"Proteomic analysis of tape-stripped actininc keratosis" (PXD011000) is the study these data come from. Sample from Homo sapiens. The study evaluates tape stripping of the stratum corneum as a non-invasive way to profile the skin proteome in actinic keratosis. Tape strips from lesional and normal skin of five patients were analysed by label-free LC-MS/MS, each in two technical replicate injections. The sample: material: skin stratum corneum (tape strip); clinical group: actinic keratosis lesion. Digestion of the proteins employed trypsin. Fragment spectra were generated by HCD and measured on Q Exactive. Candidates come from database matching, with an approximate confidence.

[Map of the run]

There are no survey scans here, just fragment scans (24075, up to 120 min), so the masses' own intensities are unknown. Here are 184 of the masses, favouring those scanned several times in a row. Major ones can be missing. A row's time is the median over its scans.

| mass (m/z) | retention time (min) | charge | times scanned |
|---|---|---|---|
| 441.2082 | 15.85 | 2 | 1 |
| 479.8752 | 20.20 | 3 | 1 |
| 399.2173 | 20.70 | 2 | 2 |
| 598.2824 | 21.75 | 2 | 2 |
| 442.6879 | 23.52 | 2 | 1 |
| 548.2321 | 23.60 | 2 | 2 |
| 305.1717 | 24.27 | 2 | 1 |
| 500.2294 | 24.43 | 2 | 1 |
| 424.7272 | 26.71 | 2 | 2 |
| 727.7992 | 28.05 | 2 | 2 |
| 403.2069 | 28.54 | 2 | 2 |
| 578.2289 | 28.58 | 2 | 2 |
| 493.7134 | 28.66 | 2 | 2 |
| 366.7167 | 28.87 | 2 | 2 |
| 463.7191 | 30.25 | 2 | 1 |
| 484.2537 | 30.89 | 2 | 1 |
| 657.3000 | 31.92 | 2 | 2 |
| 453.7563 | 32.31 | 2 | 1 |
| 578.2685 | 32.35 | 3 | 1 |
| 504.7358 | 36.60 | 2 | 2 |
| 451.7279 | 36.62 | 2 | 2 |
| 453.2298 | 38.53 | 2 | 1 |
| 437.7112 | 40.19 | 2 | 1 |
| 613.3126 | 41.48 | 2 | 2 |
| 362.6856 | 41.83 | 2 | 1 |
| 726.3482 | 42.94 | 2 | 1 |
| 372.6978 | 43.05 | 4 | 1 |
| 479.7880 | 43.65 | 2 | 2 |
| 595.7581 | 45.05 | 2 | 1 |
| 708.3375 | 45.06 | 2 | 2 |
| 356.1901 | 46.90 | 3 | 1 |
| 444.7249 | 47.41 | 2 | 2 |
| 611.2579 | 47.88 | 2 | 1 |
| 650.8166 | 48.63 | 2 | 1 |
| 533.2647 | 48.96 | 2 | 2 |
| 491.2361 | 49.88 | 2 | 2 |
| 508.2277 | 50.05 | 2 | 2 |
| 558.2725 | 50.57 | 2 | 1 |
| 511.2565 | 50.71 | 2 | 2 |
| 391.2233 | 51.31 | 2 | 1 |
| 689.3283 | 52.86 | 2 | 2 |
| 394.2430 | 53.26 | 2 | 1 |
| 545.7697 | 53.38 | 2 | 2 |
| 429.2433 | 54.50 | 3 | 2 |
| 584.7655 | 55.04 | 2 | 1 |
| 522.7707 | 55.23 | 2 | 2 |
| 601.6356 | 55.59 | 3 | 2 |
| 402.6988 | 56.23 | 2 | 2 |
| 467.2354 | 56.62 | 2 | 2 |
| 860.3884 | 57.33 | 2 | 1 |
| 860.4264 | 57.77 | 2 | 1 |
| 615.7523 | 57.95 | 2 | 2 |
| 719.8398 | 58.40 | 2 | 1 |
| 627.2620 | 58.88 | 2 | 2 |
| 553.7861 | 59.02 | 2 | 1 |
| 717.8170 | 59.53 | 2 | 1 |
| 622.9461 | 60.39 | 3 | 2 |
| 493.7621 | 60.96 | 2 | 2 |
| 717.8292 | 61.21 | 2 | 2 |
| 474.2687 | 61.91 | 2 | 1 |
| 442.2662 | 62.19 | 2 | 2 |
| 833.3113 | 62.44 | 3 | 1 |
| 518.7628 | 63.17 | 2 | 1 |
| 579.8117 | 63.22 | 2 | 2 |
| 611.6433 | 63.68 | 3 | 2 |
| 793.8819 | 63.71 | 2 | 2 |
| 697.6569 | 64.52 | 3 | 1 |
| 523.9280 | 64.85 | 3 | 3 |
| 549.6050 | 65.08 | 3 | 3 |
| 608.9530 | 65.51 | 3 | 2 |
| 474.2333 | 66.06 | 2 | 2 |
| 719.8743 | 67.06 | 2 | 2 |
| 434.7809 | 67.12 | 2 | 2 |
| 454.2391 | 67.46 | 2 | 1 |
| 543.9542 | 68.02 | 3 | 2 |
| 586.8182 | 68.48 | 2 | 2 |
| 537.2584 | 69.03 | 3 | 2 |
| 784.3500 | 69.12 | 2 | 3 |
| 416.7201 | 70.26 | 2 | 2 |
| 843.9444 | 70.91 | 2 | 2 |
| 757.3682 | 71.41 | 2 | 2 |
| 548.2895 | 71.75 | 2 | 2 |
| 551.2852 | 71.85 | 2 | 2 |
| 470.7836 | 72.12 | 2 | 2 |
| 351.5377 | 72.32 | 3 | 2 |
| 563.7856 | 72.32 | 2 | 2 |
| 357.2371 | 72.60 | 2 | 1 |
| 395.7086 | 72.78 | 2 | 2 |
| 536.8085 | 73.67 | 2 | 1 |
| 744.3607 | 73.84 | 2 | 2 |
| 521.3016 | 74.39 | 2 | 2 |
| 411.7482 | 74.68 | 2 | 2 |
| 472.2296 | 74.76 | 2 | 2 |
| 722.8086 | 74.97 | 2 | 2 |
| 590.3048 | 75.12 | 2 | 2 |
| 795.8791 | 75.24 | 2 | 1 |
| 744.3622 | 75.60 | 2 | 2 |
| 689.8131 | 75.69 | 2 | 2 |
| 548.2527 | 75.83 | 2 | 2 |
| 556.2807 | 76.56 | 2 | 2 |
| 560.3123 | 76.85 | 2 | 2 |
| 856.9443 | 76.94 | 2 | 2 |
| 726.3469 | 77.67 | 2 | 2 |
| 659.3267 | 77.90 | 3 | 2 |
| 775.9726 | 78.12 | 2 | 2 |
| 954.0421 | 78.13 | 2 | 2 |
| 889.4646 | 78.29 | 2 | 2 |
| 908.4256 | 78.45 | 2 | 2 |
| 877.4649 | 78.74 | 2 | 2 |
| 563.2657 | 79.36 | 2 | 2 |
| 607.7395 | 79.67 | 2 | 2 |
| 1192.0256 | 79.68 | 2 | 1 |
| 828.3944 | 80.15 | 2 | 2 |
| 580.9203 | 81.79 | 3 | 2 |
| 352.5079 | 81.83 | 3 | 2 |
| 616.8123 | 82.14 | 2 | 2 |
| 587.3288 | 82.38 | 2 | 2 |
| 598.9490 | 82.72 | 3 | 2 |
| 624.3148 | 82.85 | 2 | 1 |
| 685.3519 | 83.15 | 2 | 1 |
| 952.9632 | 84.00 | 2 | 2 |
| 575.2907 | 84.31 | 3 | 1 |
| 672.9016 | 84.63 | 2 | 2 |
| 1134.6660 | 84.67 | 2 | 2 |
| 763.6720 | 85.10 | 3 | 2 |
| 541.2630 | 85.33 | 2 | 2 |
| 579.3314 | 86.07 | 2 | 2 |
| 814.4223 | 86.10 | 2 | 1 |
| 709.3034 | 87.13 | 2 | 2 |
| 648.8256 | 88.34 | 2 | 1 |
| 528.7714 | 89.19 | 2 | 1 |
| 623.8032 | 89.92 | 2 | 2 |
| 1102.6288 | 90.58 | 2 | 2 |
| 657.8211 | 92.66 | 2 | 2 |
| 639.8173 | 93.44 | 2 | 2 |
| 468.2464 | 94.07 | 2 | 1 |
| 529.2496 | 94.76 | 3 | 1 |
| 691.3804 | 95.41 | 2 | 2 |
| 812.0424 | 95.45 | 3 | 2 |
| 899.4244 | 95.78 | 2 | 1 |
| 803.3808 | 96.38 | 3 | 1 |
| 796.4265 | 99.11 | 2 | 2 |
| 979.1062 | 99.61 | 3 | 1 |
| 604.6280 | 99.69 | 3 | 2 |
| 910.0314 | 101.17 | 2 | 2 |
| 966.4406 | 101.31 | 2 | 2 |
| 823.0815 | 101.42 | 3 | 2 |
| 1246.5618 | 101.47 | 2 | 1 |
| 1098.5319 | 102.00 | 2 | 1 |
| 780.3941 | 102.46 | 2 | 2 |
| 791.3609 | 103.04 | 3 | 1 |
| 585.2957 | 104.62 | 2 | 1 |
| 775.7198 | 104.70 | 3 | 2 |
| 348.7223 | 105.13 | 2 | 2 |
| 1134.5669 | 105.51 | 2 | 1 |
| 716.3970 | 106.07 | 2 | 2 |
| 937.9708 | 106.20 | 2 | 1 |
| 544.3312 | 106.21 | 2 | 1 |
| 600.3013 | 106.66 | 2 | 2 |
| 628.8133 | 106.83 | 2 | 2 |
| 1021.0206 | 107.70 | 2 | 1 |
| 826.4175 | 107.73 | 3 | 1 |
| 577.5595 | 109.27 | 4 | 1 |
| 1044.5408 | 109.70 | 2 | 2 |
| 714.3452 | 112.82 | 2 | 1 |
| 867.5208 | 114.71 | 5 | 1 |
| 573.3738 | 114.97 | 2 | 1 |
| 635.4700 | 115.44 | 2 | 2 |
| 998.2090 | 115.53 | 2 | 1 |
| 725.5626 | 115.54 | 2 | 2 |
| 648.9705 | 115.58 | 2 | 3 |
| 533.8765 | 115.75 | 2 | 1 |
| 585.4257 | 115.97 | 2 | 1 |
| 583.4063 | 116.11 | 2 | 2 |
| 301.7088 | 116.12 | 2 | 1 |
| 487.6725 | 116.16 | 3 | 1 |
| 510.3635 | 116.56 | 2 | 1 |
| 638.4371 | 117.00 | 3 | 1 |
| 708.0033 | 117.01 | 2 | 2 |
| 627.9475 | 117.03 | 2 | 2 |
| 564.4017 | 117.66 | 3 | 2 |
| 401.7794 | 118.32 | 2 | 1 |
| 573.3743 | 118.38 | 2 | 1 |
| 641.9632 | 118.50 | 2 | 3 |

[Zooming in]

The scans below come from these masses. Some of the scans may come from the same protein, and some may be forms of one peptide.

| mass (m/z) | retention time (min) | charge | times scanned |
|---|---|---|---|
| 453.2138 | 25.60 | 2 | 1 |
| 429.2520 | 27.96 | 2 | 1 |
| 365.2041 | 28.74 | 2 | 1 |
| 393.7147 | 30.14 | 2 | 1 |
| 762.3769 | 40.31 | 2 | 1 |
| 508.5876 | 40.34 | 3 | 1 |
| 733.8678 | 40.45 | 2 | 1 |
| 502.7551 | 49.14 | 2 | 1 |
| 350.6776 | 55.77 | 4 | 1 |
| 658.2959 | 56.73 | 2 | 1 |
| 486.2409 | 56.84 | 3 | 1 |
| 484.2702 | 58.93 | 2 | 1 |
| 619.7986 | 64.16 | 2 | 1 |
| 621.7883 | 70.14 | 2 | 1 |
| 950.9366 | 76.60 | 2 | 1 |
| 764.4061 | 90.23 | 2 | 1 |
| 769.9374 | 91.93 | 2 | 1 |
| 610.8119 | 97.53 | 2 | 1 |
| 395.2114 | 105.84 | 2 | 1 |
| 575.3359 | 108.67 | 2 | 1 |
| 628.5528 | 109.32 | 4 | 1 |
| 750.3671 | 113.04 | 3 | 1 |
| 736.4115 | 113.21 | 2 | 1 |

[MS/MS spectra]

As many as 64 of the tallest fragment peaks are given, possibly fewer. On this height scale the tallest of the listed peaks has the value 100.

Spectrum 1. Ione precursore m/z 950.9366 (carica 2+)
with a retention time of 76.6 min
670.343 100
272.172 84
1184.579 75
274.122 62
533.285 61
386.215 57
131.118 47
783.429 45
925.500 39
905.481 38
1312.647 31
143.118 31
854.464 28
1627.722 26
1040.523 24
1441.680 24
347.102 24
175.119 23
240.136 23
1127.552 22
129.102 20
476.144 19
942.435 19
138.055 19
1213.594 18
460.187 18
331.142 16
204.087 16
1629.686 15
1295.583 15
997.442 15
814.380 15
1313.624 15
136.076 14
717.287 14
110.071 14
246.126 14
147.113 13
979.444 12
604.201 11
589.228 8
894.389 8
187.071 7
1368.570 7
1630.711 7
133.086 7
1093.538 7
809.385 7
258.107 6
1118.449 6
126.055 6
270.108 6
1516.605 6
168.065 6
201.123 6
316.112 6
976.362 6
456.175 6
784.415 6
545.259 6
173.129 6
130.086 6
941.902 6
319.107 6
Candidate: LC[Carbamidomethyl]GEEQGSDAALHFNPR - 99%
Protein: Galectin-7 (LGALS7, P47929)
Assignments: {"670.343": "y5", "272.172": "y2", "1184.579": "y11", "274.122": "b2", "533.285": "y4", "386.215": "y3", "783.429": "y6", "925.500": "y8", "1312.647": "y12", "854.464": "y7", "1627.722": "y15", "1040.523": "y9", "1441.680": "y13", "347.102": "int(C[Carbamidomethyl]GE)", "175.119": "y1", "1127.552": "y10", "476.144": "int(C[Carbamidomethyl]GEE)", "942.435": "p-NH3^2", "460.187": "b4", "331.142": "b3", "1629.686": "b15", "814.380": "y15^2", "717.287": "b6", "110.071": "immonium H", "246.126": "a2", "589.228": "b5", "894.389": "y16^2", "187.071": "int(GE)", "1368.570": "b13", "258.107": "int(EQ)", "1118.449": "b11", "316.112": "int(GEE)", "976.362": "b9"}

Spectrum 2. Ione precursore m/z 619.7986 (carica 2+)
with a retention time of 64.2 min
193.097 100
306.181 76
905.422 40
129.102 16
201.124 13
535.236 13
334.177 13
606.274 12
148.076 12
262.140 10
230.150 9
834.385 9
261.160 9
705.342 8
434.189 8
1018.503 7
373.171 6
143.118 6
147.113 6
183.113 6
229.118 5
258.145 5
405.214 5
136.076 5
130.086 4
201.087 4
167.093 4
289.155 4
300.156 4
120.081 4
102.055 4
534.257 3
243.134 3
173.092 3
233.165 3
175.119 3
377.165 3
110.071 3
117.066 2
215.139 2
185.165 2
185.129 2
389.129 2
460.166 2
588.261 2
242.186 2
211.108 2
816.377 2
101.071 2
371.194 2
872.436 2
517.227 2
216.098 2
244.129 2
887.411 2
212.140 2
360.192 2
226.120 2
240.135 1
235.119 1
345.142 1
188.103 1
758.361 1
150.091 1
Candidate: [Carbamidomethyl]-YLAEVATGDDK - 85%
Protein: 14-3-3 protein sigma (SFN, P31947)
Assignments: {"193.097": "a1", "306.181": "a2", "905.422": "y9", "129.102": "y1-H2O", "201.124": "int(EV-CO)", "535.236": "y5", "334.177": "b2", "606.274": "y6", "262.140": "y2", "834.385": "y8", "705.342": "y7", "434.189": "y4", "1018.503": "y10", "147.113": "y1", "229.118": "int(EV)", "405.214": "b3", "136.076": "immonium Y", "130.086": "y1-NH3", "201.087": "int(AE)", "300.156": "int(AEV)", "102.055": "immonium E", "534.257": "b4", "173.092": "int(AT)", "377.165": "y3", "185.129": "int(LA)", "389.129": "int(TGDD)", "588.261": "y6-H2O", "211.108": "int(EV-H2O)", "816.377": "y8-H2O", "371.194": "int(AEVA)", "517.227": "y5-H2O", "244.129": "y2-H2O", "887.411": "y9-H2O", "345.142": "int(ATGD)"}

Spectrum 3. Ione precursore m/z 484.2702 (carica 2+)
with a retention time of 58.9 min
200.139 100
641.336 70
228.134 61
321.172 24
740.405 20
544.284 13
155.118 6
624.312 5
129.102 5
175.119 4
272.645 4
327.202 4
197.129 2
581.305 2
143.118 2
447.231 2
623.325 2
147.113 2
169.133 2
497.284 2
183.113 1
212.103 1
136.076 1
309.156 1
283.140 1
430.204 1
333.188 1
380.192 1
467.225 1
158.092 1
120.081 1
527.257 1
Candidate: [Carbamidomethyl]-GLVPPNASR - 70%
Protein: Galectin-7 (LGALS7, P47929), if the peptide is right
Assignments: {"200.139": "a2", "641.336": "y6", "228.134": "b2", "321.172": "y6^2", "740.405": "y7", "544.284": "y5", "624.312": "y6-NH3", "175.119": "y1", "272.645": "y5^2", "327.202": "b3", "197.129": "int(VP)", "447.231": "y4", "623.325": "y6-H2O", "169.133": "int(VP-CO)", "212.103": "int(PN)", "309.156": "int(PPN)", "283.140": "int(PNA)", "430.204": "y4-NH3", "333.188": "y3", "380.192": "int(PPNA)", "467.225": "int(PPNAS)", "158.092": "y1-NH3", "527.257": "y5-NH3"}

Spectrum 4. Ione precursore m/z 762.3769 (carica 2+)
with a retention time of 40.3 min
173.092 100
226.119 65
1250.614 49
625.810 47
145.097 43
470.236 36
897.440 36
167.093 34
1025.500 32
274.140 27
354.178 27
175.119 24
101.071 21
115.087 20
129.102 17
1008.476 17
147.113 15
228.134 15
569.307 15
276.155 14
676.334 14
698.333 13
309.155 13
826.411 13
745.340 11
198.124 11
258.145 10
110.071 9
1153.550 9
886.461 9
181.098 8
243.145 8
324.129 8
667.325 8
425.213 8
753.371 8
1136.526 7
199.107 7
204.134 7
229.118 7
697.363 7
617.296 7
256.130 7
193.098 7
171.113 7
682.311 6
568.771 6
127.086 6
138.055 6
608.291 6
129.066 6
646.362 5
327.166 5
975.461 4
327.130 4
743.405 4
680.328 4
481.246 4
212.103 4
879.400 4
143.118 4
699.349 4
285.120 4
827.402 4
Candidate: TATPQQAQEVH[Carbamidomethyl]EK - 75%
Protein: Triosephosphate isomerase (TPI1, P60174), if the peptide is right
Assignments: {"173.092": "b2", "226.119": "int(PQ)", "1250.614": "y10", "625.810": "y10^2", "145.097": "a2", "470.236": "y3", "897.440": "y7", "1025.500": "y8", "274.140": "b3", "354.178": "int(PQQ)", "101.071": "immonium Q", "129.102": "y1-H2O", "1008.476": "y8-NH3", "147.113": "y1", "569.307": "y4", "276.155": "y2", "676.334": "y11^2", "309.155": "int(TPQ-H2O)", "826.411": "b8", "198.124": "int(PQ-CO)", "258.145": "y2-H2O", "110.071": "immonium H", "1153.550": "y9", "181.098": "int(TP-H2O)", "324.129": "int(H[Carbamidomethyl]E)", "667.325": "y11-H2O^2", "425.213": "int(PQQA)", "753.371": "p-H2O^2", "1136.526": "y9-NH3", "199.107": "int(TP)", "229.118": "int(EV)", "617.296": "y10-NH3^2", "256.130": "b3-H2O", "171.113": "int(TP-CO)", "682.311": "int(PQQAQE)", "568.771": "y9-NH3^2", "327.166": "int(TPQ)"}

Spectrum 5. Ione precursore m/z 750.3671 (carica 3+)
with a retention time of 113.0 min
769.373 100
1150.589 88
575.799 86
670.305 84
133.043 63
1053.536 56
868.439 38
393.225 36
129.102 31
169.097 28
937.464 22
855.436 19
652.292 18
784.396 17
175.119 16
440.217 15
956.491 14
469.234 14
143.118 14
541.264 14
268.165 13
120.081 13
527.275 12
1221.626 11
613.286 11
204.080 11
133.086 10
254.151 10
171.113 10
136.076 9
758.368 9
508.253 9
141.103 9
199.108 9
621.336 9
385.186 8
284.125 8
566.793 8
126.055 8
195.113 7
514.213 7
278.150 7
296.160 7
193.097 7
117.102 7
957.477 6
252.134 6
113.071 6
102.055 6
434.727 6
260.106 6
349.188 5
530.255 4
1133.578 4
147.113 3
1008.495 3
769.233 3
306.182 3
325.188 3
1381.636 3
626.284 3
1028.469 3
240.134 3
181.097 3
Candidate: [Carbamidomethyl]-VPADTEVVC[Carbamidomethyl]APPTAYIDFAR - 75%
Protein: Triosephosphate isomerase (TPI1, P60174), if the peptide is right
Assignments: {"769.373": "b7", "1150.589": "y10", "575.799": "y10^2", "670.305": "b6", "133.043": "immonium C(cam)", "1053.536": "y9", "868.439": "b8", "393.225": "y3", "129.102": "a1", "169.097": "int(PA)", "855.436": "y7", "652.292": "b6-H2O", "784.396": "y6", "175.119": "y1", "440.217": "b4", "956.491": "y8", "541.264": "b5", "120.081": "immonium F", "527.275": "y9^2", "1221.626": "y11", "613.286": "int(PADTEV)", "254.151": "b2", "171.113": "int(PT-CO)", "136.076": "immonium Y", "508.253": "y4", "141.103": "int(PA-CO)", "199.108": "int(PT)", "621.336": "y5", "284.125": "int(PAD)", "566.793": "y10-H2O^2", "195.113": "int(PP)", "514.213": "int(PADTE)", "278.150": "int(PPT-H2O)", "296.160": "int(PPT)", "102.055": "immonium E", "260.106": "int(VC[Carbamidomethyl])", "325.188": "b3", "1028.469": "b9", "181.097": "int(PT-H2O)"}

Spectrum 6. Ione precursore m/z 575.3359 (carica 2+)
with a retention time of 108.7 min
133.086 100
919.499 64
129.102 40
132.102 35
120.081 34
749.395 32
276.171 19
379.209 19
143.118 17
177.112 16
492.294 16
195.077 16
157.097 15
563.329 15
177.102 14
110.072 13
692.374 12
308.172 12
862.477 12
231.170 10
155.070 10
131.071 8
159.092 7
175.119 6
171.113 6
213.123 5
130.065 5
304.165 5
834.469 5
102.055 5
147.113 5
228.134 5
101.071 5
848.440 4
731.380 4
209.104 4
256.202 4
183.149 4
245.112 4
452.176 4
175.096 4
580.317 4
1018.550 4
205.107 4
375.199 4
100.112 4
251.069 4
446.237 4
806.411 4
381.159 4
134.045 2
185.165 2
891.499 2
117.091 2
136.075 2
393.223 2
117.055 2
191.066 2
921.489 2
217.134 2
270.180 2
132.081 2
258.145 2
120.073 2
Candidate: VAHALAEGLGVI - 99%
Protein: Triosephosphate isomerase (TPI1, P60174)
Assignments: {"919.499": "b10", "129.102": "int(GV-CO)", "132.102": "y1", "749.395": "b8", "379.209": "b4", "143.118": "a2", "492.294": "b5", "157.097": "int(GV)", "563.329": "b6", "110.072": "immonium H", "692.374": "b7", "308.172": "b3", "862.477": "b9", "231.170": "y2", "171.113": "b2", "102.055": "immonium E", "228.134": "int(GLG)", "731.380": "b8-H2O", "209.104": "int(AH)", "375.199": "b8^2", "891.499": "a10", "393.223": "int(AHAL)", "270.180": "y3-H2O"}

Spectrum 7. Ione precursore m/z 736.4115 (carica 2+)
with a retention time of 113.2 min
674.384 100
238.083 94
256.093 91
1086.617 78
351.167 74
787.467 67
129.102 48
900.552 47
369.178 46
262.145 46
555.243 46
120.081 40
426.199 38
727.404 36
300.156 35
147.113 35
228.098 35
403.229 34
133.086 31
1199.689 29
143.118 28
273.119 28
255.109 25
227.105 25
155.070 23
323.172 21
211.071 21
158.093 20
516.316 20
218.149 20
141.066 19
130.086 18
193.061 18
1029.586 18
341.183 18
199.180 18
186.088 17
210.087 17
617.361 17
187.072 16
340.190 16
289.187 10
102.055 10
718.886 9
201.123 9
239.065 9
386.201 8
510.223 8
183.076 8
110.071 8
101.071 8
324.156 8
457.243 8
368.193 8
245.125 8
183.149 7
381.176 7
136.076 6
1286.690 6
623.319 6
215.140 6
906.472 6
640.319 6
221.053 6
Candidate: [Carbamidomethyl]-QSLGELIGTLNAAK - 40%
Protein: Triosephosphate isomerase (TPI1, P60174), if the peptide is right
Assignments: {"674.384": "y7", "256.093": "b2-NH3", "1086.617": "y11", "787.467": "y8", "129.102": "y1-H2O", "900.552": "y9", "369.178": "b3-NH3", "555.243": "b5-NH3", "426.199": "b4-NH3", "727.404": "p-H2O^2", "300.156": "int(LGE)", "147.113": "y1", "403.229": "y4", "1199.689": "y12", "273.119": "b2", "255.109": "b2-H2O", "158.093": "a1", "516.316": "y5", "218.149": "y2", "130.086": "y1-NH3", "1029.586": "y10", "186.088": "b1", "617.361": "y6", "187.072": "int(GE)", "289.187": "y3", "102.055": "immonium E", "201.123": "y2-NH3", "386.201": "b3", "101.071": "immonium Q", "368.193": "b3-H2O", "245.125": "a2", "215.140": "int(TL)"}

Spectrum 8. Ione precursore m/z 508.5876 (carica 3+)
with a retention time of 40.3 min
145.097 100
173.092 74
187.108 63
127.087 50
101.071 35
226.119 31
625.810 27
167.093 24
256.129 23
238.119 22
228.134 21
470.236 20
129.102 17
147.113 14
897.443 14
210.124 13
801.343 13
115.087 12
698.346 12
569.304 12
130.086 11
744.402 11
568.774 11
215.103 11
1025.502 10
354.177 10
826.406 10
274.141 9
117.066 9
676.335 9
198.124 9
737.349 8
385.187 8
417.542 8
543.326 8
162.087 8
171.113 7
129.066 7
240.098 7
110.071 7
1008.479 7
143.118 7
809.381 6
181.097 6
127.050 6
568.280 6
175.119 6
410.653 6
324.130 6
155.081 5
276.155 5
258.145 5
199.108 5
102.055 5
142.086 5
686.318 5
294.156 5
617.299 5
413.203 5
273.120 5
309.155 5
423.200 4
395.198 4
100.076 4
Candidate: TATPQQAQEVH[Carbamidomethyl]EK - 75%
Protein: Triosephosphate isomerase (TPI1, P60174), if the peptide is right
Assignments: {"145.097": "a2", "173.092": "b2", "101.071": "immonium Q", "226.119": "int(PQ)", "625.810": "y10^2", "256.129": "b3-H2O", "470.236": "y3", "129.102": "y1-H2O", "147.113": "y1", "897.443": "y7", "698.346": "b7", "569.304": "y4", "130.086": "y1-NH3", "568.774": "y9-NH3^2", "1025.502": "y8", "354.177": "int(PQQ)", "826.406": "b8", "274.141": "b3", "676.335": "y11^2", "198.124": "int(PQ-CO)", "417.542": "y10^3", "171.113": "int(TP-CO)", "110.071": "immonium H", "1008.479": "y8-NH3", "809.381": "b8-NH3", "181.097": "int(TP-H2O)", "568.280": "y9-H2O^2", "324.130": "int(H[Carbamidomethyl]E)", "155.081": "b2-H2O", "276.155": "y2", "258.145": "y2-H2O", "199.108": "int(TP)", "102.055": "immonium E", "294.156": "int(VH[Carbamidomethyl])", "617.299": "y10-NH3^2", "423.200": "int(EVH[Carbamidomethyl])"}

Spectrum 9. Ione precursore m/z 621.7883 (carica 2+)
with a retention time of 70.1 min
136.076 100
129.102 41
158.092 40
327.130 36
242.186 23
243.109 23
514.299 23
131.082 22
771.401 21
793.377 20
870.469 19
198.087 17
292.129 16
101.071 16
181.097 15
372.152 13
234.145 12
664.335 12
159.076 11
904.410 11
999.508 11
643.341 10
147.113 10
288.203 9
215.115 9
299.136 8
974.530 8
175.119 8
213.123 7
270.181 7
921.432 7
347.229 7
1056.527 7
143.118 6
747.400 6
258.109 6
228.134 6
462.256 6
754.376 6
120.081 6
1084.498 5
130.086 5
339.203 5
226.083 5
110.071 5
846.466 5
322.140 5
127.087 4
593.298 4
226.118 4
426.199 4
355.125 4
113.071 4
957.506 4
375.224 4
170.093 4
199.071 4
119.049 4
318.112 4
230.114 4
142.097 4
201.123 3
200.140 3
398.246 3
Candidate: SAYQEAMDISK - 99%
Protein: 14-3-3 protein sigma (SFN, P31947)
Assignments: {"136.076": "immonium Y", "129.102": "y1-H2O", "131.082": "a2", "793.377": "y7", "101.071": "immonium Q", "234.145": "y2", "664.335": "y6", "159.076": "b2", "904.410": "y8-NH3", "147.113": "y1", "921.432": "y8", "347.229": "y3", "462.256": "y4", "1084.498": "y9", "130.086": "y1-NH3", "322.140": "b3", "593.298": "y5", "318.112": "int(AMD)"}

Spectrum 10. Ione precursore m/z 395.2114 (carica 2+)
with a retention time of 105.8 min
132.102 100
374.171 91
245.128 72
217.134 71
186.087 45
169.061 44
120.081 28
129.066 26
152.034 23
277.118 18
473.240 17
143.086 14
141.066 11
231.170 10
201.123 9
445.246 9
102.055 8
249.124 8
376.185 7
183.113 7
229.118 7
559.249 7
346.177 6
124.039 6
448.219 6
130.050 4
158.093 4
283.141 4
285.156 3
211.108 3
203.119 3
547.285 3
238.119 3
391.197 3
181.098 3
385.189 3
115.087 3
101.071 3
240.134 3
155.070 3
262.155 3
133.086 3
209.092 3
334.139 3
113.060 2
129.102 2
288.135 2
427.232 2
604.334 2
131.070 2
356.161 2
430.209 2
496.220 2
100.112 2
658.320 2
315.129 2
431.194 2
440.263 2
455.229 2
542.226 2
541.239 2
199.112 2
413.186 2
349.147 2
Candidate: GQPFEVL - 90%
Protein: Galectin-7 (LGALS7, P47929)
Assignments: {"132.102": "y1", "374.171": "int(PFE)", "186.087": "b2", "169.061": "b2-NH3", "120.081": "immonium F", "473.240": "int(PFEV)", "231.170": "y2", "102.055": "immonium E", "376.185": "int(FEV)", "559.249": "b5", "158.093": "a2", "283.141": "b3", "101.071": "immonium Q", "604.334": "y5", "356.161": "int(PFE-H2O)", "430.209": "b4", "658.320": "b6", "542.226": "b5-NH3", "541.239": "b5-H2O", "413.186": "b4-NH3"}

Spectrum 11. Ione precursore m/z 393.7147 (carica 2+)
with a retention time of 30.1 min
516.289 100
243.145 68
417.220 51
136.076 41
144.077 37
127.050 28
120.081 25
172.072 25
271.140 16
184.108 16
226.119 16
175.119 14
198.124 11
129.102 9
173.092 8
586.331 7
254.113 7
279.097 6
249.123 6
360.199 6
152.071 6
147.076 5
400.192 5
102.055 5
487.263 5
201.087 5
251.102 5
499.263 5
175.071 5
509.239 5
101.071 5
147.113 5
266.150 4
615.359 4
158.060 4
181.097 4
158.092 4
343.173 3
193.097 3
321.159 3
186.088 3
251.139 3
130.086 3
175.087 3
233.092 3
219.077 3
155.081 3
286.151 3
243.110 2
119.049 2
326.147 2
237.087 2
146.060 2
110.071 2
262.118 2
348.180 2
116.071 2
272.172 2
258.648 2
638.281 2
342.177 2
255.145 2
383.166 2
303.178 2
Candidate: [Carbamidomethyl]-NVVGGQR - 85%
Protein: 14-3-3 protein sigma (SFN, P31947)
Assignments: {"516.289": "y5", "243.145": "a2", "417.220": "y4", "144.077": "a1", "172.072": "b1", "271.140": "b2", "175.119": "y1", "254.113": "b2-NH3", "360.199": "y3", "400.192": "y4-NH3", "499.263": "y5-NH3", "101.071": "immonium Q", "615.359": "y6", "158.092": "y1-NH3", "343.173": "y3-NH3", "186.088": "int(GQ)", "286.151": "y2-NH3", "243.110": "int(GGQ)", "258.648": "y5^2", "342.177": "int(VGGQ)", "303.178": "y2"}

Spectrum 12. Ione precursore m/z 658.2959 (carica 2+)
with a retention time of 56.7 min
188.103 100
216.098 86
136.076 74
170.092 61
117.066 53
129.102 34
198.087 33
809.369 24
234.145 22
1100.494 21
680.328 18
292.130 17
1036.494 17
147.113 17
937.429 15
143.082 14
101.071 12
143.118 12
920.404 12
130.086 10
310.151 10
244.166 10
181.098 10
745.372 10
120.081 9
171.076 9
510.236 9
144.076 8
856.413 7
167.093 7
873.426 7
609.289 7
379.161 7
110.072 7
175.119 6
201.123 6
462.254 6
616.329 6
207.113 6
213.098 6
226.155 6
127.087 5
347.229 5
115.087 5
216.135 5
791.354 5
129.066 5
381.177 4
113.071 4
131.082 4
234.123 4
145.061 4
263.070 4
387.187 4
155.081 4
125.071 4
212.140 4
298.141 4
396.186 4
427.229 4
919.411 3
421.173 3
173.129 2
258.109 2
Compared with scan 9, this peptide measures about 73.02 Da heavier. Shared peaks include that scan's y1, y2, y3 and y4.
Candidate: [Carbamidomethyl]-SAYQEAM[Oxidation]DISK - 85%
Protein: 14-3-3 protein sigma (SFN, P31947)
Assignments: {"188.103": "a2", "216.098": "b2", "136.076": "immonium Y", "117.066": "a1", "129.102": "y1-H2O", "198.087": "b2-H2O", "809.369": "y7", "234.145": "y2", "1100.494": "y9", "680.328": "y6", "292.130": "int(YQ)", "1036.494": "y9-CH4SO", "147.113": "y1", "937.429": "y8", "101.071": "immonium Q", "920.404": "y8-NH3", "130.086": "y1-NH3", "745.372": "y7-CH4SO", "873.426": "y8-CH4SO", "609.289": "y5", "379.161": "b3", "201.123": "int(IS)", "462.254": "y4", "616.329": "y6-CH4SO", "347.229": "y3", "216.135": "y2-H2O", "791.354": "y7-H2O", "145.061": "b1", "263.070": "int(M[Oxidation]D)", "396.186": "y7-H2O^2", "919.411": "y8-H2O", "421.173": "int(YQE)", "173.129": "int(IS-CO)", "258.109": "int(QE)"}

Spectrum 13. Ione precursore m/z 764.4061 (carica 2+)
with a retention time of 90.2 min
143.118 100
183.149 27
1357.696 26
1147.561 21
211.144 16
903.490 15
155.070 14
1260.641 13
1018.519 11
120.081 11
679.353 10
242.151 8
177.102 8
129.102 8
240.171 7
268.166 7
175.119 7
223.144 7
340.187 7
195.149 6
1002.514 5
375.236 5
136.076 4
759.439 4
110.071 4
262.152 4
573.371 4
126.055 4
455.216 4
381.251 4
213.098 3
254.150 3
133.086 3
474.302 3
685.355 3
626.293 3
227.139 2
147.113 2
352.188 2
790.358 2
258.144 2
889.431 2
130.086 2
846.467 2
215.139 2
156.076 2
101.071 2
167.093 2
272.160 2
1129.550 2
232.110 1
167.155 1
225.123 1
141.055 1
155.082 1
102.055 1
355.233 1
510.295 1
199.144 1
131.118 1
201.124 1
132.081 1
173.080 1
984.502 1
Candidate: [Carbamidomethyl]-IPIEDGSGEVVLSR - 85%
Protein: Complement C3 (C3, P01024)
Assignments: {"143.118": "a1", "183.149": "int(PI-CO)", "1357.696": "y13", "1147.561": "y11", "211.144": "int(PI)", "903.490": "y9", "1260.641": "y12", "1018.519": "y10", "679.353": "y13^2", "240.171": "a2", "268.166": "b2", "175.119": "y1", "340.187": "int(PIE)", "375.236": "y3", "759.439": "y7", "262.152": "y2", "573.371": "y5", "455.216": "int(PIED)", "381.251": "b3", "474.302": "y4", "846.467": "y8", "1129.550": "y11-H2O", "102.055": "immonium E", "510.295": "b4", "199.144": "int(VV)", "201.124": "int(LS)"}

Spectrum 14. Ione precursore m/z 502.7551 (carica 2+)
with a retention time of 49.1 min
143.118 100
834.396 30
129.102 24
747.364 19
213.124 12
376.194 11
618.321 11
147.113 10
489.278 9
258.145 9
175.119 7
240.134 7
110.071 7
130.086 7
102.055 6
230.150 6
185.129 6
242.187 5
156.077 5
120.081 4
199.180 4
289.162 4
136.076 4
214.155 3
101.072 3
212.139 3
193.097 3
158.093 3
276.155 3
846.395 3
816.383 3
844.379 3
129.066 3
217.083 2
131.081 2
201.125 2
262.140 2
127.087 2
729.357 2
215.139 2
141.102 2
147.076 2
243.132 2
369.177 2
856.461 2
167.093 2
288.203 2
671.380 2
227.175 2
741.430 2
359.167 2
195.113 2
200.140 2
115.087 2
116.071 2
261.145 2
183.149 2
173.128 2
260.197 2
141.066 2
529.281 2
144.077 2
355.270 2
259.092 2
Candidate: [Carbamidomethyl]-LSEELSGGR - 85%
Protein: Actin-related protein 3 (ACTR3, P61158) (or a close relative)
Assignments: {"143.118": "a1", "834.396": "y8", "747.364": "y7", "376.194": "y4", "618.321": "y6", "489.278": "y5", "258.145": "b2", "175.119": "y1", "240.134": "b2-H2O", "102.055": "immonium E", "230.150": "a2", "289.162": "y3", "158.093": "y1-NH3", "816.383": "y8-H2O", "217.083": "int(SE)", "201.125": "int(LS)", "729.357": "y7-H2O", "215.139": "int(EL-CO)", "243.132": "int(EL)", "369.177": "b3-H2O", "359.167": "y4-NH3", "173.128": "int(LS-CO)", "259.092": "int(EE)"}

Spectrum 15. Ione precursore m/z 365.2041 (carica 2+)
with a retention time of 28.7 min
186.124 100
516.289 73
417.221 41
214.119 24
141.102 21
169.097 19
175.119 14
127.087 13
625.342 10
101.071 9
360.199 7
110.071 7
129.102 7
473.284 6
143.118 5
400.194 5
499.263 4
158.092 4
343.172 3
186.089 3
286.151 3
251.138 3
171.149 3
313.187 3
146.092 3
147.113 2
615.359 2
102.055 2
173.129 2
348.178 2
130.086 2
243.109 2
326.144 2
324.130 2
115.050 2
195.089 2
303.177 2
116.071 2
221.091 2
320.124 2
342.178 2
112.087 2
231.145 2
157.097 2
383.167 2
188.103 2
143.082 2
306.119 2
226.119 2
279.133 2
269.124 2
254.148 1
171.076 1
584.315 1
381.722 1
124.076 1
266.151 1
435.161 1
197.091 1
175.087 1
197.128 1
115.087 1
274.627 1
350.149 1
Against scan 11, this peptide measures about 57.02 Da lighter. Shared peaks include scan 11's y1, y2, y3, y4, y5 and y6. Moved by the same mass: scan 11's b2 to 214.119.
Candidate: NVVGGQR - 99%
Protein: 14-3-3 protein sigma (SFN, P31947)
Assignments: {"186.124": "a2", "516.289": "y5", "417.221": "y4", "214.119": "b2", "175.119": "y1", "101.071": "immonium Q", "360.199": "y3", "129.102": "int(VG-CO)", "400.194": "y4-NH3", "499.263": "y5-NH3", "158.092": "y1-NH3", "343.172": "y3-NH3", "186.089": "int(GQ)", "286.151": "y2-NH3", "313.187": "b3", "615.359": "y6", "243.109": "int(GGQ)", "115.050": "int(GG)", "303.177": "y2", "342.178": "int(VGGQ)", "112.087": "immonium R-NH3", "157.097": "int(VG)", "197.091": "b2-NH3"}

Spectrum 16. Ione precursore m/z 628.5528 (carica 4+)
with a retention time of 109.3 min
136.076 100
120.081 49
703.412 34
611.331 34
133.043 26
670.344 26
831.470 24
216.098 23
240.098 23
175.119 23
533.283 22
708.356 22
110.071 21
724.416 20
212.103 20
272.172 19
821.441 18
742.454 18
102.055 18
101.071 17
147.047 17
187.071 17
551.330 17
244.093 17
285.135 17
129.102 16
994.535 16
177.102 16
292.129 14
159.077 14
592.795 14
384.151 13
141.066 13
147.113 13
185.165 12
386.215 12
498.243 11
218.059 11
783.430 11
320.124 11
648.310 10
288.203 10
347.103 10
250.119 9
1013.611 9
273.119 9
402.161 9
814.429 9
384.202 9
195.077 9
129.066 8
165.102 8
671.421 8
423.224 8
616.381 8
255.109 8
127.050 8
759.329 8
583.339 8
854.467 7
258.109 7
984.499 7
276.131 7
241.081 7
Compared with scan 1, the neutral mass is about 610.32 Da heavier. The peaks in common include scan 1's y1, y2, y3, y4, y5, y6 and y7.
Candidate: FHVNLLC[Carbamidomethyl]GEEQGSDAALHFNPR - 99%
Protein: Galectin-7 (LGALS7, P47929)
Assignments: {"120.081": "immonium F", "611.331": "b5", "133.043": "immonium C(cam)", "670.344": "y5", "175.119": "y1", "533.283": "y4", "110.071": "immonium H", "724.416": "b6", "272.172": "y2", "102.055": "immonium E", "101.071": "immonium Q", "285.135": "b2", "592.795": "y11^2", "386.215": "y3", "498.243": "b4", "783.430": "y6", "648.310": "y12-NH3^2", "347.103": "int(C[Carbamidomethyl]GE)", "273.119": "int(QGS)", "402.161": "int(EQGS)", "384.202": "b3", "255.109": "int(QGS-H2O)", "583.339": "a5", "854.467": "y7", "258.109": "int(DAA)"}

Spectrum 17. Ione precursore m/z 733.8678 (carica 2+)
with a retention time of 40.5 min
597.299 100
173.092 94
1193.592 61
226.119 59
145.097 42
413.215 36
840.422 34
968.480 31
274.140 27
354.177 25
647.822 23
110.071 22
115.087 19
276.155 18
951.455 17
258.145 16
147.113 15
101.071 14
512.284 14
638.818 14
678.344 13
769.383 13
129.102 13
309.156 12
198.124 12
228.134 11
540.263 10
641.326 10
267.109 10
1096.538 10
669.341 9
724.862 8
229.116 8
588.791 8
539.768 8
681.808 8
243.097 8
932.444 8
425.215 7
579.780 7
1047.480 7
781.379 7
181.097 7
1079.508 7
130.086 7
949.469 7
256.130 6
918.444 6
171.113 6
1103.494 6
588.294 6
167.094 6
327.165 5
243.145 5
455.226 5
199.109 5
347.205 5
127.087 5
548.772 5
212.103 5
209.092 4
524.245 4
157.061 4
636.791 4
Candidate: TATPQQAQEVHEK - 99%
Protein: Triosephosphate isomerase (TPI1, P60174)
Assignments: {"597.299": "y10^2", "173.092": "b2", "1193.592": "y10", "226.119": "int(PQ)", "145.097": "a2", "413.215": "y3", "840.422": "y7", "968.480": "y8", "274.140": "b3", "354.177": "int(PQQ)", "647.822": "y11^2", "110.071": "immonium H", "276.155": "y2", "951.455": "y8-NH3", "258.145": "y2-H2O", "147.113": "y1", "101.071": "immonium Q", "512.284": "y4", "638.818": "y11-H2O^2", "769.383": "y6", "129.102": "y1-H2O", "309.156": "int(TPQ-H2O)", "198.124": "int(PQ-CO)", "540.263": "y9-NH3^2", "641.326": "y5", "267.109": "int(HE)", "1096.538": "y9", "724.862": "p-H2O^2", "588.791": "y10-NH3^2", "539.768": "y9-H2O^2", "425.215": "int(PQQA)", "181.097": "int(TP-H2O)", "1079.508": "y9-NH3", "130.086": "y1-NH3", "256.130": "b3-H2O", "171.113": "int(TP-CO)", "588.294": "y10-H2O^2", "327.165": "int(TPQ)", "455.226": "int(TPQQ)", "199.109": "int(TP)", "548.772": "y9^2"}

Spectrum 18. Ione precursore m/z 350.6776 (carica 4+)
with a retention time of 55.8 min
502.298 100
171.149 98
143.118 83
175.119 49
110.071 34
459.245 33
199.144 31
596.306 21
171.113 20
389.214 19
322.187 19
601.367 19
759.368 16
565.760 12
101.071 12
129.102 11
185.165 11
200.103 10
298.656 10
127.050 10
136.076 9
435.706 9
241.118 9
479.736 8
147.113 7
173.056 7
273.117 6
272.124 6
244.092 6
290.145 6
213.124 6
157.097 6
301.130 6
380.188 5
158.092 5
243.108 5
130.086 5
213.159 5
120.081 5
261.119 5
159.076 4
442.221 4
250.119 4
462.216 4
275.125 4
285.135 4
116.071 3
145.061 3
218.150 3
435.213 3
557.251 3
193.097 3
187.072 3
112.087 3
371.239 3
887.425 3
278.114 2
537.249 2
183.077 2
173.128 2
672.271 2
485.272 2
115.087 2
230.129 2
Candidate: AVVGDAQYHHFR - 99%
Protein: Galectin-7 (LGALS7, P47929)
Assignments: {"171.149": "int(VV-CO)", "143.118": "a2", "175.119": "y1", "110.071": "immonium H", "459.245": "y3", "199.144": "int(VV)", "596.306": "y4", "171.113": "b2", "322.187": "y2", "759.368": "y5", "565.760": "y9^2", "101.071": "immonium Q", "129.102": "int(VG-CO)", "200.103": "int(AQ)", "298.656": "y4^2", "136.076": "immonium Y", "435.706": "y6-NH3^2", "479.736": "y7^2", "173.056": "int(GD)", "272.124": "int(VGD)", "244.092": "int(GDA)", "290.145": "y4-NH3^2", "157.097": "int(VG)", "301.130": "int(YH)", "380.188": "y5^2", "158.092": "y1-NH3", "120.081": "immonium F", "159.076": "int(DA-CO)", "275.125": "int(HH)", "285.135": "int(HF)", "145.061": "int(GD-CO)", "557.251": "y9-NH3^2", "187.072": "int(DA)", "112.087": "immonium R-NH3", "887.425": "y6", "537.249": "y8^2", "230.129": "y3^2"}

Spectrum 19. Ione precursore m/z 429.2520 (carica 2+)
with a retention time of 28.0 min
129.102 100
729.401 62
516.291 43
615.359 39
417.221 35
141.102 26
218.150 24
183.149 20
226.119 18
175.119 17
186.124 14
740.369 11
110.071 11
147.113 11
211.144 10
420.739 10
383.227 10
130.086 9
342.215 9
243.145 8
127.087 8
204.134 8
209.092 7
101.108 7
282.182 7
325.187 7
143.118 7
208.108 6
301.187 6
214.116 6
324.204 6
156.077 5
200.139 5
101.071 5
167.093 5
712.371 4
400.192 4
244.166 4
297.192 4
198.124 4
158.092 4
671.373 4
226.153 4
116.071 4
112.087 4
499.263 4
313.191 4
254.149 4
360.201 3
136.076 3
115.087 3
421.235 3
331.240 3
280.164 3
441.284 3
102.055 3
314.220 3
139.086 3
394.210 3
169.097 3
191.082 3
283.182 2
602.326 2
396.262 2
Against scan 11, this peptide measures about 71.07 Da heavier. The peaks in common include scan 11's y1, y3, y4, y5 and y6. Shifted by that mass: that scan's b1 to 243.145 (b2 here), b2 to 342.215 (b3 here).
Candidate: KNVVGGQR - 99%
Protein: 14-3-3 protein sigma (SFN, P31947)
Assignments: {"729.401": "y7", "516.291": "y5", "615.359": "y6", "417.221": "y4", "226.119": "b2-NH3", "175.119": "y1", "420.739": "p-NH3^2", "342.215": "b3", "243.145": "b2", "101.108": "a1", "325.187": "b3-NH3", "324.204": "b3-H2O", "101.071": "immonium Q", "712.371": "y7-NH3", "400.192": "y4-NH3", "158.092": "y1-NH3", "112.087": "immonium R-NH3", "499.263": "y5-NH3", "360.201": "y3", "441.284": "b4", "314.220": "a3"}

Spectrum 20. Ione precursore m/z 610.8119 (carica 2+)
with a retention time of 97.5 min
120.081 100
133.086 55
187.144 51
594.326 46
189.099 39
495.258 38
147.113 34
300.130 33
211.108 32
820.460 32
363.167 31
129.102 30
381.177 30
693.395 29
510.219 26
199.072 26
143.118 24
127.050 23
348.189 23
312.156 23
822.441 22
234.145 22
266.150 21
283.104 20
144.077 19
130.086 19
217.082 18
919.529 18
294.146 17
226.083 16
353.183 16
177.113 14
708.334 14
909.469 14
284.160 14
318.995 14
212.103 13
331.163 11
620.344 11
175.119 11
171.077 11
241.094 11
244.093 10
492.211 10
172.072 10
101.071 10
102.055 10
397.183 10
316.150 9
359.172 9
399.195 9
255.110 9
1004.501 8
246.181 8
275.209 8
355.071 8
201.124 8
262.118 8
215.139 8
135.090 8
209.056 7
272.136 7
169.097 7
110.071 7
Candidate: LD[Dehydrated]TSEVVFNSK - 85%
Protein: Galectin-7 (LGALS7, P47929)
Assignments: {"120.081": "immonium F", "594.326": "y5", "495.258": "y4", "147.113": "y1", "211.108": "b2", "129.102": "y1-H2O", "381.177": "b4-H2O", "693.395": "y6", "510.219": "b5-H2O", "199.072": "int(D[Dehydrated]T)", "348.189": "y3", "312.156": "b3", "822.441": "y7", "234.145": "y2", "130.086": "y1-NH3", "217.082": "int(SE)", "294.146": "b3-H2O", "909.469": "y8", "284.160": "a3", "331.163": "y3-NH3", "171.077": "int(D[Dehydrated]T-CO)", "102.055": "immonium E", "316.150": "int(SEV)", "262.118": "int(FN)"}

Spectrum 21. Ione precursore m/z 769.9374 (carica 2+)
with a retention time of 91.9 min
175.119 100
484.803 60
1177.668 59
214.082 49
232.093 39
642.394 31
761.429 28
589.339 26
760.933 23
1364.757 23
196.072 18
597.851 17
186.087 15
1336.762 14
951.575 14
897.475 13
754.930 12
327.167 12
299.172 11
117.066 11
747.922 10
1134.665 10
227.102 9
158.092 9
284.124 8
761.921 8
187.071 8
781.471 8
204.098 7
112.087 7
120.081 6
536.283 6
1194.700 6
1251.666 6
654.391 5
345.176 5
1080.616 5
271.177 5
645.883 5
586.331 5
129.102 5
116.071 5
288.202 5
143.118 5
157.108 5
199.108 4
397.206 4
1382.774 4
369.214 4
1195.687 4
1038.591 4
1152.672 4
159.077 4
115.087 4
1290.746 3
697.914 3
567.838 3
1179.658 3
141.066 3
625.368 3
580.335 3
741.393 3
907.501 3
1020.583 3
Candidate: [Carbamidomethyl]-SSLPEGIRPGTVLR - 85%
Protein: Galectin-7 (LGALS7, P47929)
Assignments: {"175.119": "y1", "484.803": "y9^2", "1177.668": "y11-NH3", "214.082": "b2-H2O", "232.093": "b2", "642.394": "y6", "761.429": "p-NH3^2", "589.339": "y11-NH3^2", "760.933": "p-H2O^2", "1364.757": "b13", "597.851": "y11^2", "1336.762": "a13", "951.575": "y9-NH3", "897.475": "b8", "327.167": "b3-H2O", "117.066": "a1", "227.102": "int(PE)", "158.092": "y1-NH3", "284.124": "int(PEG)", "187.071": "int(EG)", "781.471": "y7-NH3", "204.098": "a2", "112.087": "immonium R-NH3", "1194.700": "y11", "1251.666": "b12", "654.391": "y12^2", "345.176": "b3", "1080.616": "y10-NH3", "271.177": "y2-NH3", "645.883": "y12-NH3^2", "288.202": "y2", "157.108": "y1-H2O", "199.108": "int(PE-CO)", "397.206": "int(LPEG)", "159.077": "int(GT)", "1290.746": "y12-NH3", "697.914": "y13^2", "141.066": "int(GT-H2O)", "625.368": "y6-NH3"}

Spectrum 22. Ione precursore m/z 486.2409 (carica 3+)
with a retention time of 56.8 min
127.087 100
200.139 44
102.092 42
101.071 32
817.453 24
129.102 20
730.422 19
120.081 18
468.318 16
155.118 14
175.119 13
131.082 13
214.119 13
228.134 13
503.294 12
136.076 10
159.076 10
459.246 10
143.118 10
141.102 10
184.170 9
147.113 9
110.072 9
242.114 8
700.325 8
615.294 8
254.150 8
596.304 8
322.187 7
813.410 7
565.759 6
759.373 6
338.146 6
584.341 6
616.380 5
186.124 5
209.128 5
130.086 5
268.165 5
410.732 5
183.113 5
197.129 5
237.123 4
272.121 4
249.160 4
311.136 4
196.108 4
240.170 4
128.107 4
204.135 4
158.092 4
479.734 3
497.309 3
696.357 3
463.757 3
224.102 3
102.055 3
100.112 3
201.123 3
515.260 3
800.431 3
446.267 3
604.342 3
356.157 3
Against scan 18, the neutral mass is about 57.02 Da heavier. The peaks in common include scan 18's y1, y2, y3, y4, y5, y7^2 and y9^2. Shifted by that mass: that scan's b2 to 228.134.
Candidate: [Carbamidomethyl]-AVVGDAQYHHFR - 65%
Protein: Galectin-7 (LGALS7, P47929), if the peptide is right
Assignments: {"200.139": "a2", "101.071": "a1", "120.081": "immonium F", "175.119": "y1", "228.134": "b2", "136.076": "immonium Y", "459.246": "y3", "110.072": "immonium H", "615.294": "y10^2", "596.304": "y4", "322.187": "y2", "565.759": "y9^2", "759.373": "y5", "158.092": "y1-NH3", "479.734": "y7^2"}

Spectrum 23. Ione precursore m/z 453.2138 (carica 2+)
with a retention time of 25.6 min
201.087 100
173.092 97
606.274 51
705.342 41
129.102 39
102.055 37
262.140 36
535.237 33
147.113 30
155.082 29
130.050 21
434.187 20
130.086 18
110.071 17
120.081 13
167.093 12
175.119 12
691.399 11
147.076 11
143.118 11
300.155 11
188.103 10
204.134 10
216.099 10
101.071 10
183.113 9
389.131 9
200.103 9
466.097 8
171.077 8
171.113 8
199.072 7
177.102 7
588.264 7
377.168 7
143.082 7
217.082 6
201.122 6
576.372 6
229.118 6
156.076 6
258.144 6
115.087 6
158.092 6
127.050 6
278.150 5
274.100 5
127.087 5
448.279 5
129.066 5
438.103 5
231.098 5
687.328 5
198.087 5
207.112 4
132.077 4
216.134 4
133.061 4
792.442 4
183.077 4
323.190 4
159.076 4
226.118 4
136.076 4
Compared with scan 2, this peptide measures about 333.17 Da lighter. Recurring here: scan 2's y1, y2, y3, y4, y5, y6 and y7. Moved by the same mass: that scan's b4 to 201.087 (b2 here).
Candidate: AEVATGDDK - 99%
Protein: 14-3-3 protein sigma (SFN, P31947)
Assignments: {"201.087": "b2", "173.092": "a2", "606.274": "y6", "705.342": "y7", "129.102": "y1-H2O", "102.055": "immonium E", "262.140": "y2", "535.237": "y5", "147.113": "y1", "434.187": "y4", "130.086": "y1-NH3", "143.118": "int(VA-CO)", "300.155": "b3", "389.131": "int(TGDD)", "171.113": "int(VA)", "588.264": "y6-H2O", "377.168": "y3", "201.122": "int(EV-CO)", "229.118": "int(EV)", "687.328": "y7-H2O", "183.077": "b2-H2O", "159.076": "int(TG)"}

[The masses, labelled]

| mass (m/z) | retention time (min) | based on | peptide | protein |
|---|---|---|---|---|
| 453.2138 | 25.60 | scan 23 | AEVATGDDK | SFN |
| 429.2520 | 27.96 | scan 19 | KNVVGGQR | SFN |
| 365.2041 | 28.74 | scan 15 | NVVGGQR | SFN |
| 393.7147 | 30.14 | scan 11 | [Carbamidomethyl]-NVVGGQR | SFN |
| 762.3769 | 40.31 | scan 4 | TATPQQAQEVH[Carbamidomethyl]EK (uncertain) | TPI1, if the peptide is right |
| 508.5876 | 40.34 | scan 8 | TATPQQAQEVH[Carbamidomethyl]EK (uncertain) | TPI1, if the peptide is right |
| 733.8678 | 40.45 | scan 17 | TATPQQAQEVHEK | TPI1 |
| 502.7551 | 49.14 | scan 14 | [Carbamidomethyl]-LSEELSGGR | ACTR3 (or a close relative) |
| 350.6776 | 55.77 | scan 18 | AVVGDAQYHHFR | LGALS7 |
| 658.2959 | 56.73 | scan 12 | [Carbamidomethyl]-SAYQEAM[Oxidation]DISK | SFN |
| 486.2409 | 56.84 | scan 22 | [Carbamidomethyl]-AVVGDAQYHHFR (uncertain) | LGALS7, if the peptide is right |
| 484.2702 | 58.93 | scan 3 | [Carbamidomethyl]-GLVPPNASR (uncertain) | LGALS7, if the peptide is right |
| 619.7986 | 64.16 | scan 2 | [Carbamidomethyl]-YLAEVATGDDK | SFN |
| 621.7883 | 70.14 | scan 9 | SAYQEAMDISK | SFN |
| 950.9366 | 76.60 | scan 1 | LC[Carbamidomethyl]GEEQGSDAALHFNPR | LGALS7 |
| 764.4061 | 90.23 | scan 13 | [Carbamidomethyl]-IPIEDGSGEVVLSR | C3 |
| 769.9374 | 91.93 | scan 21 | [Carbamidomethyl]-SSLPEGIRPGTVLR | LGALS7 |
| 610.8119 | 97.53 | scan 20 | LD[Dehydrated]TSEVVFNSK | LGALS7 |
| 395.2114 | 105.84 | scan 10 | GQPFEVL | LGALS7 |
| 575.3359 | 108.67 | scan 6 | VAHALAEGLGVI | TPI1 |
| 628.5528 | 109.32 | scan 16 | FHVNLLC[Carbamidomethyl]GEEQGSDAALHFNPR | LGALS7 |
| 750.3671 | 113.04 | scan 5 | [Carbamidomethyl]-VPADTEVVC[Carbamidomethyl]APPTAYIDFAR (uncertain) | TPI1, if the peptide is right |
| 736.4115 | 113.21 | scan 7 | [Carbamidomethyl]-QSLGELIGTLNAAK (only a guess) | TPI1, if the peptide is right |

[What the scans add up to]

- Scans 1, 10, 16, 18, 20 and 21: 6 peptides of Galectin-7 (LGALS7, P47929). These scans cover residues 8-21, 33-65, 84-90 and 100-111 of its 136 residues. Scans 3 and 22 may belong here too.
- Scans 2, 9, 11, 12, 15, 19 and 23: 5 peptides of 14-3-3 protein sigma (SFN, P31947). These scans cover residues 49-56, 130-140 and 149-159 of its 248 residues.
- Scans 6 and 17: 2 peptides of Triosephosphate isomerase (TPI1, P60174). These scans cover residues 114-125 and 176-188 of its 249 residues. Scans 4, 5, 7 and 8 may belong here too.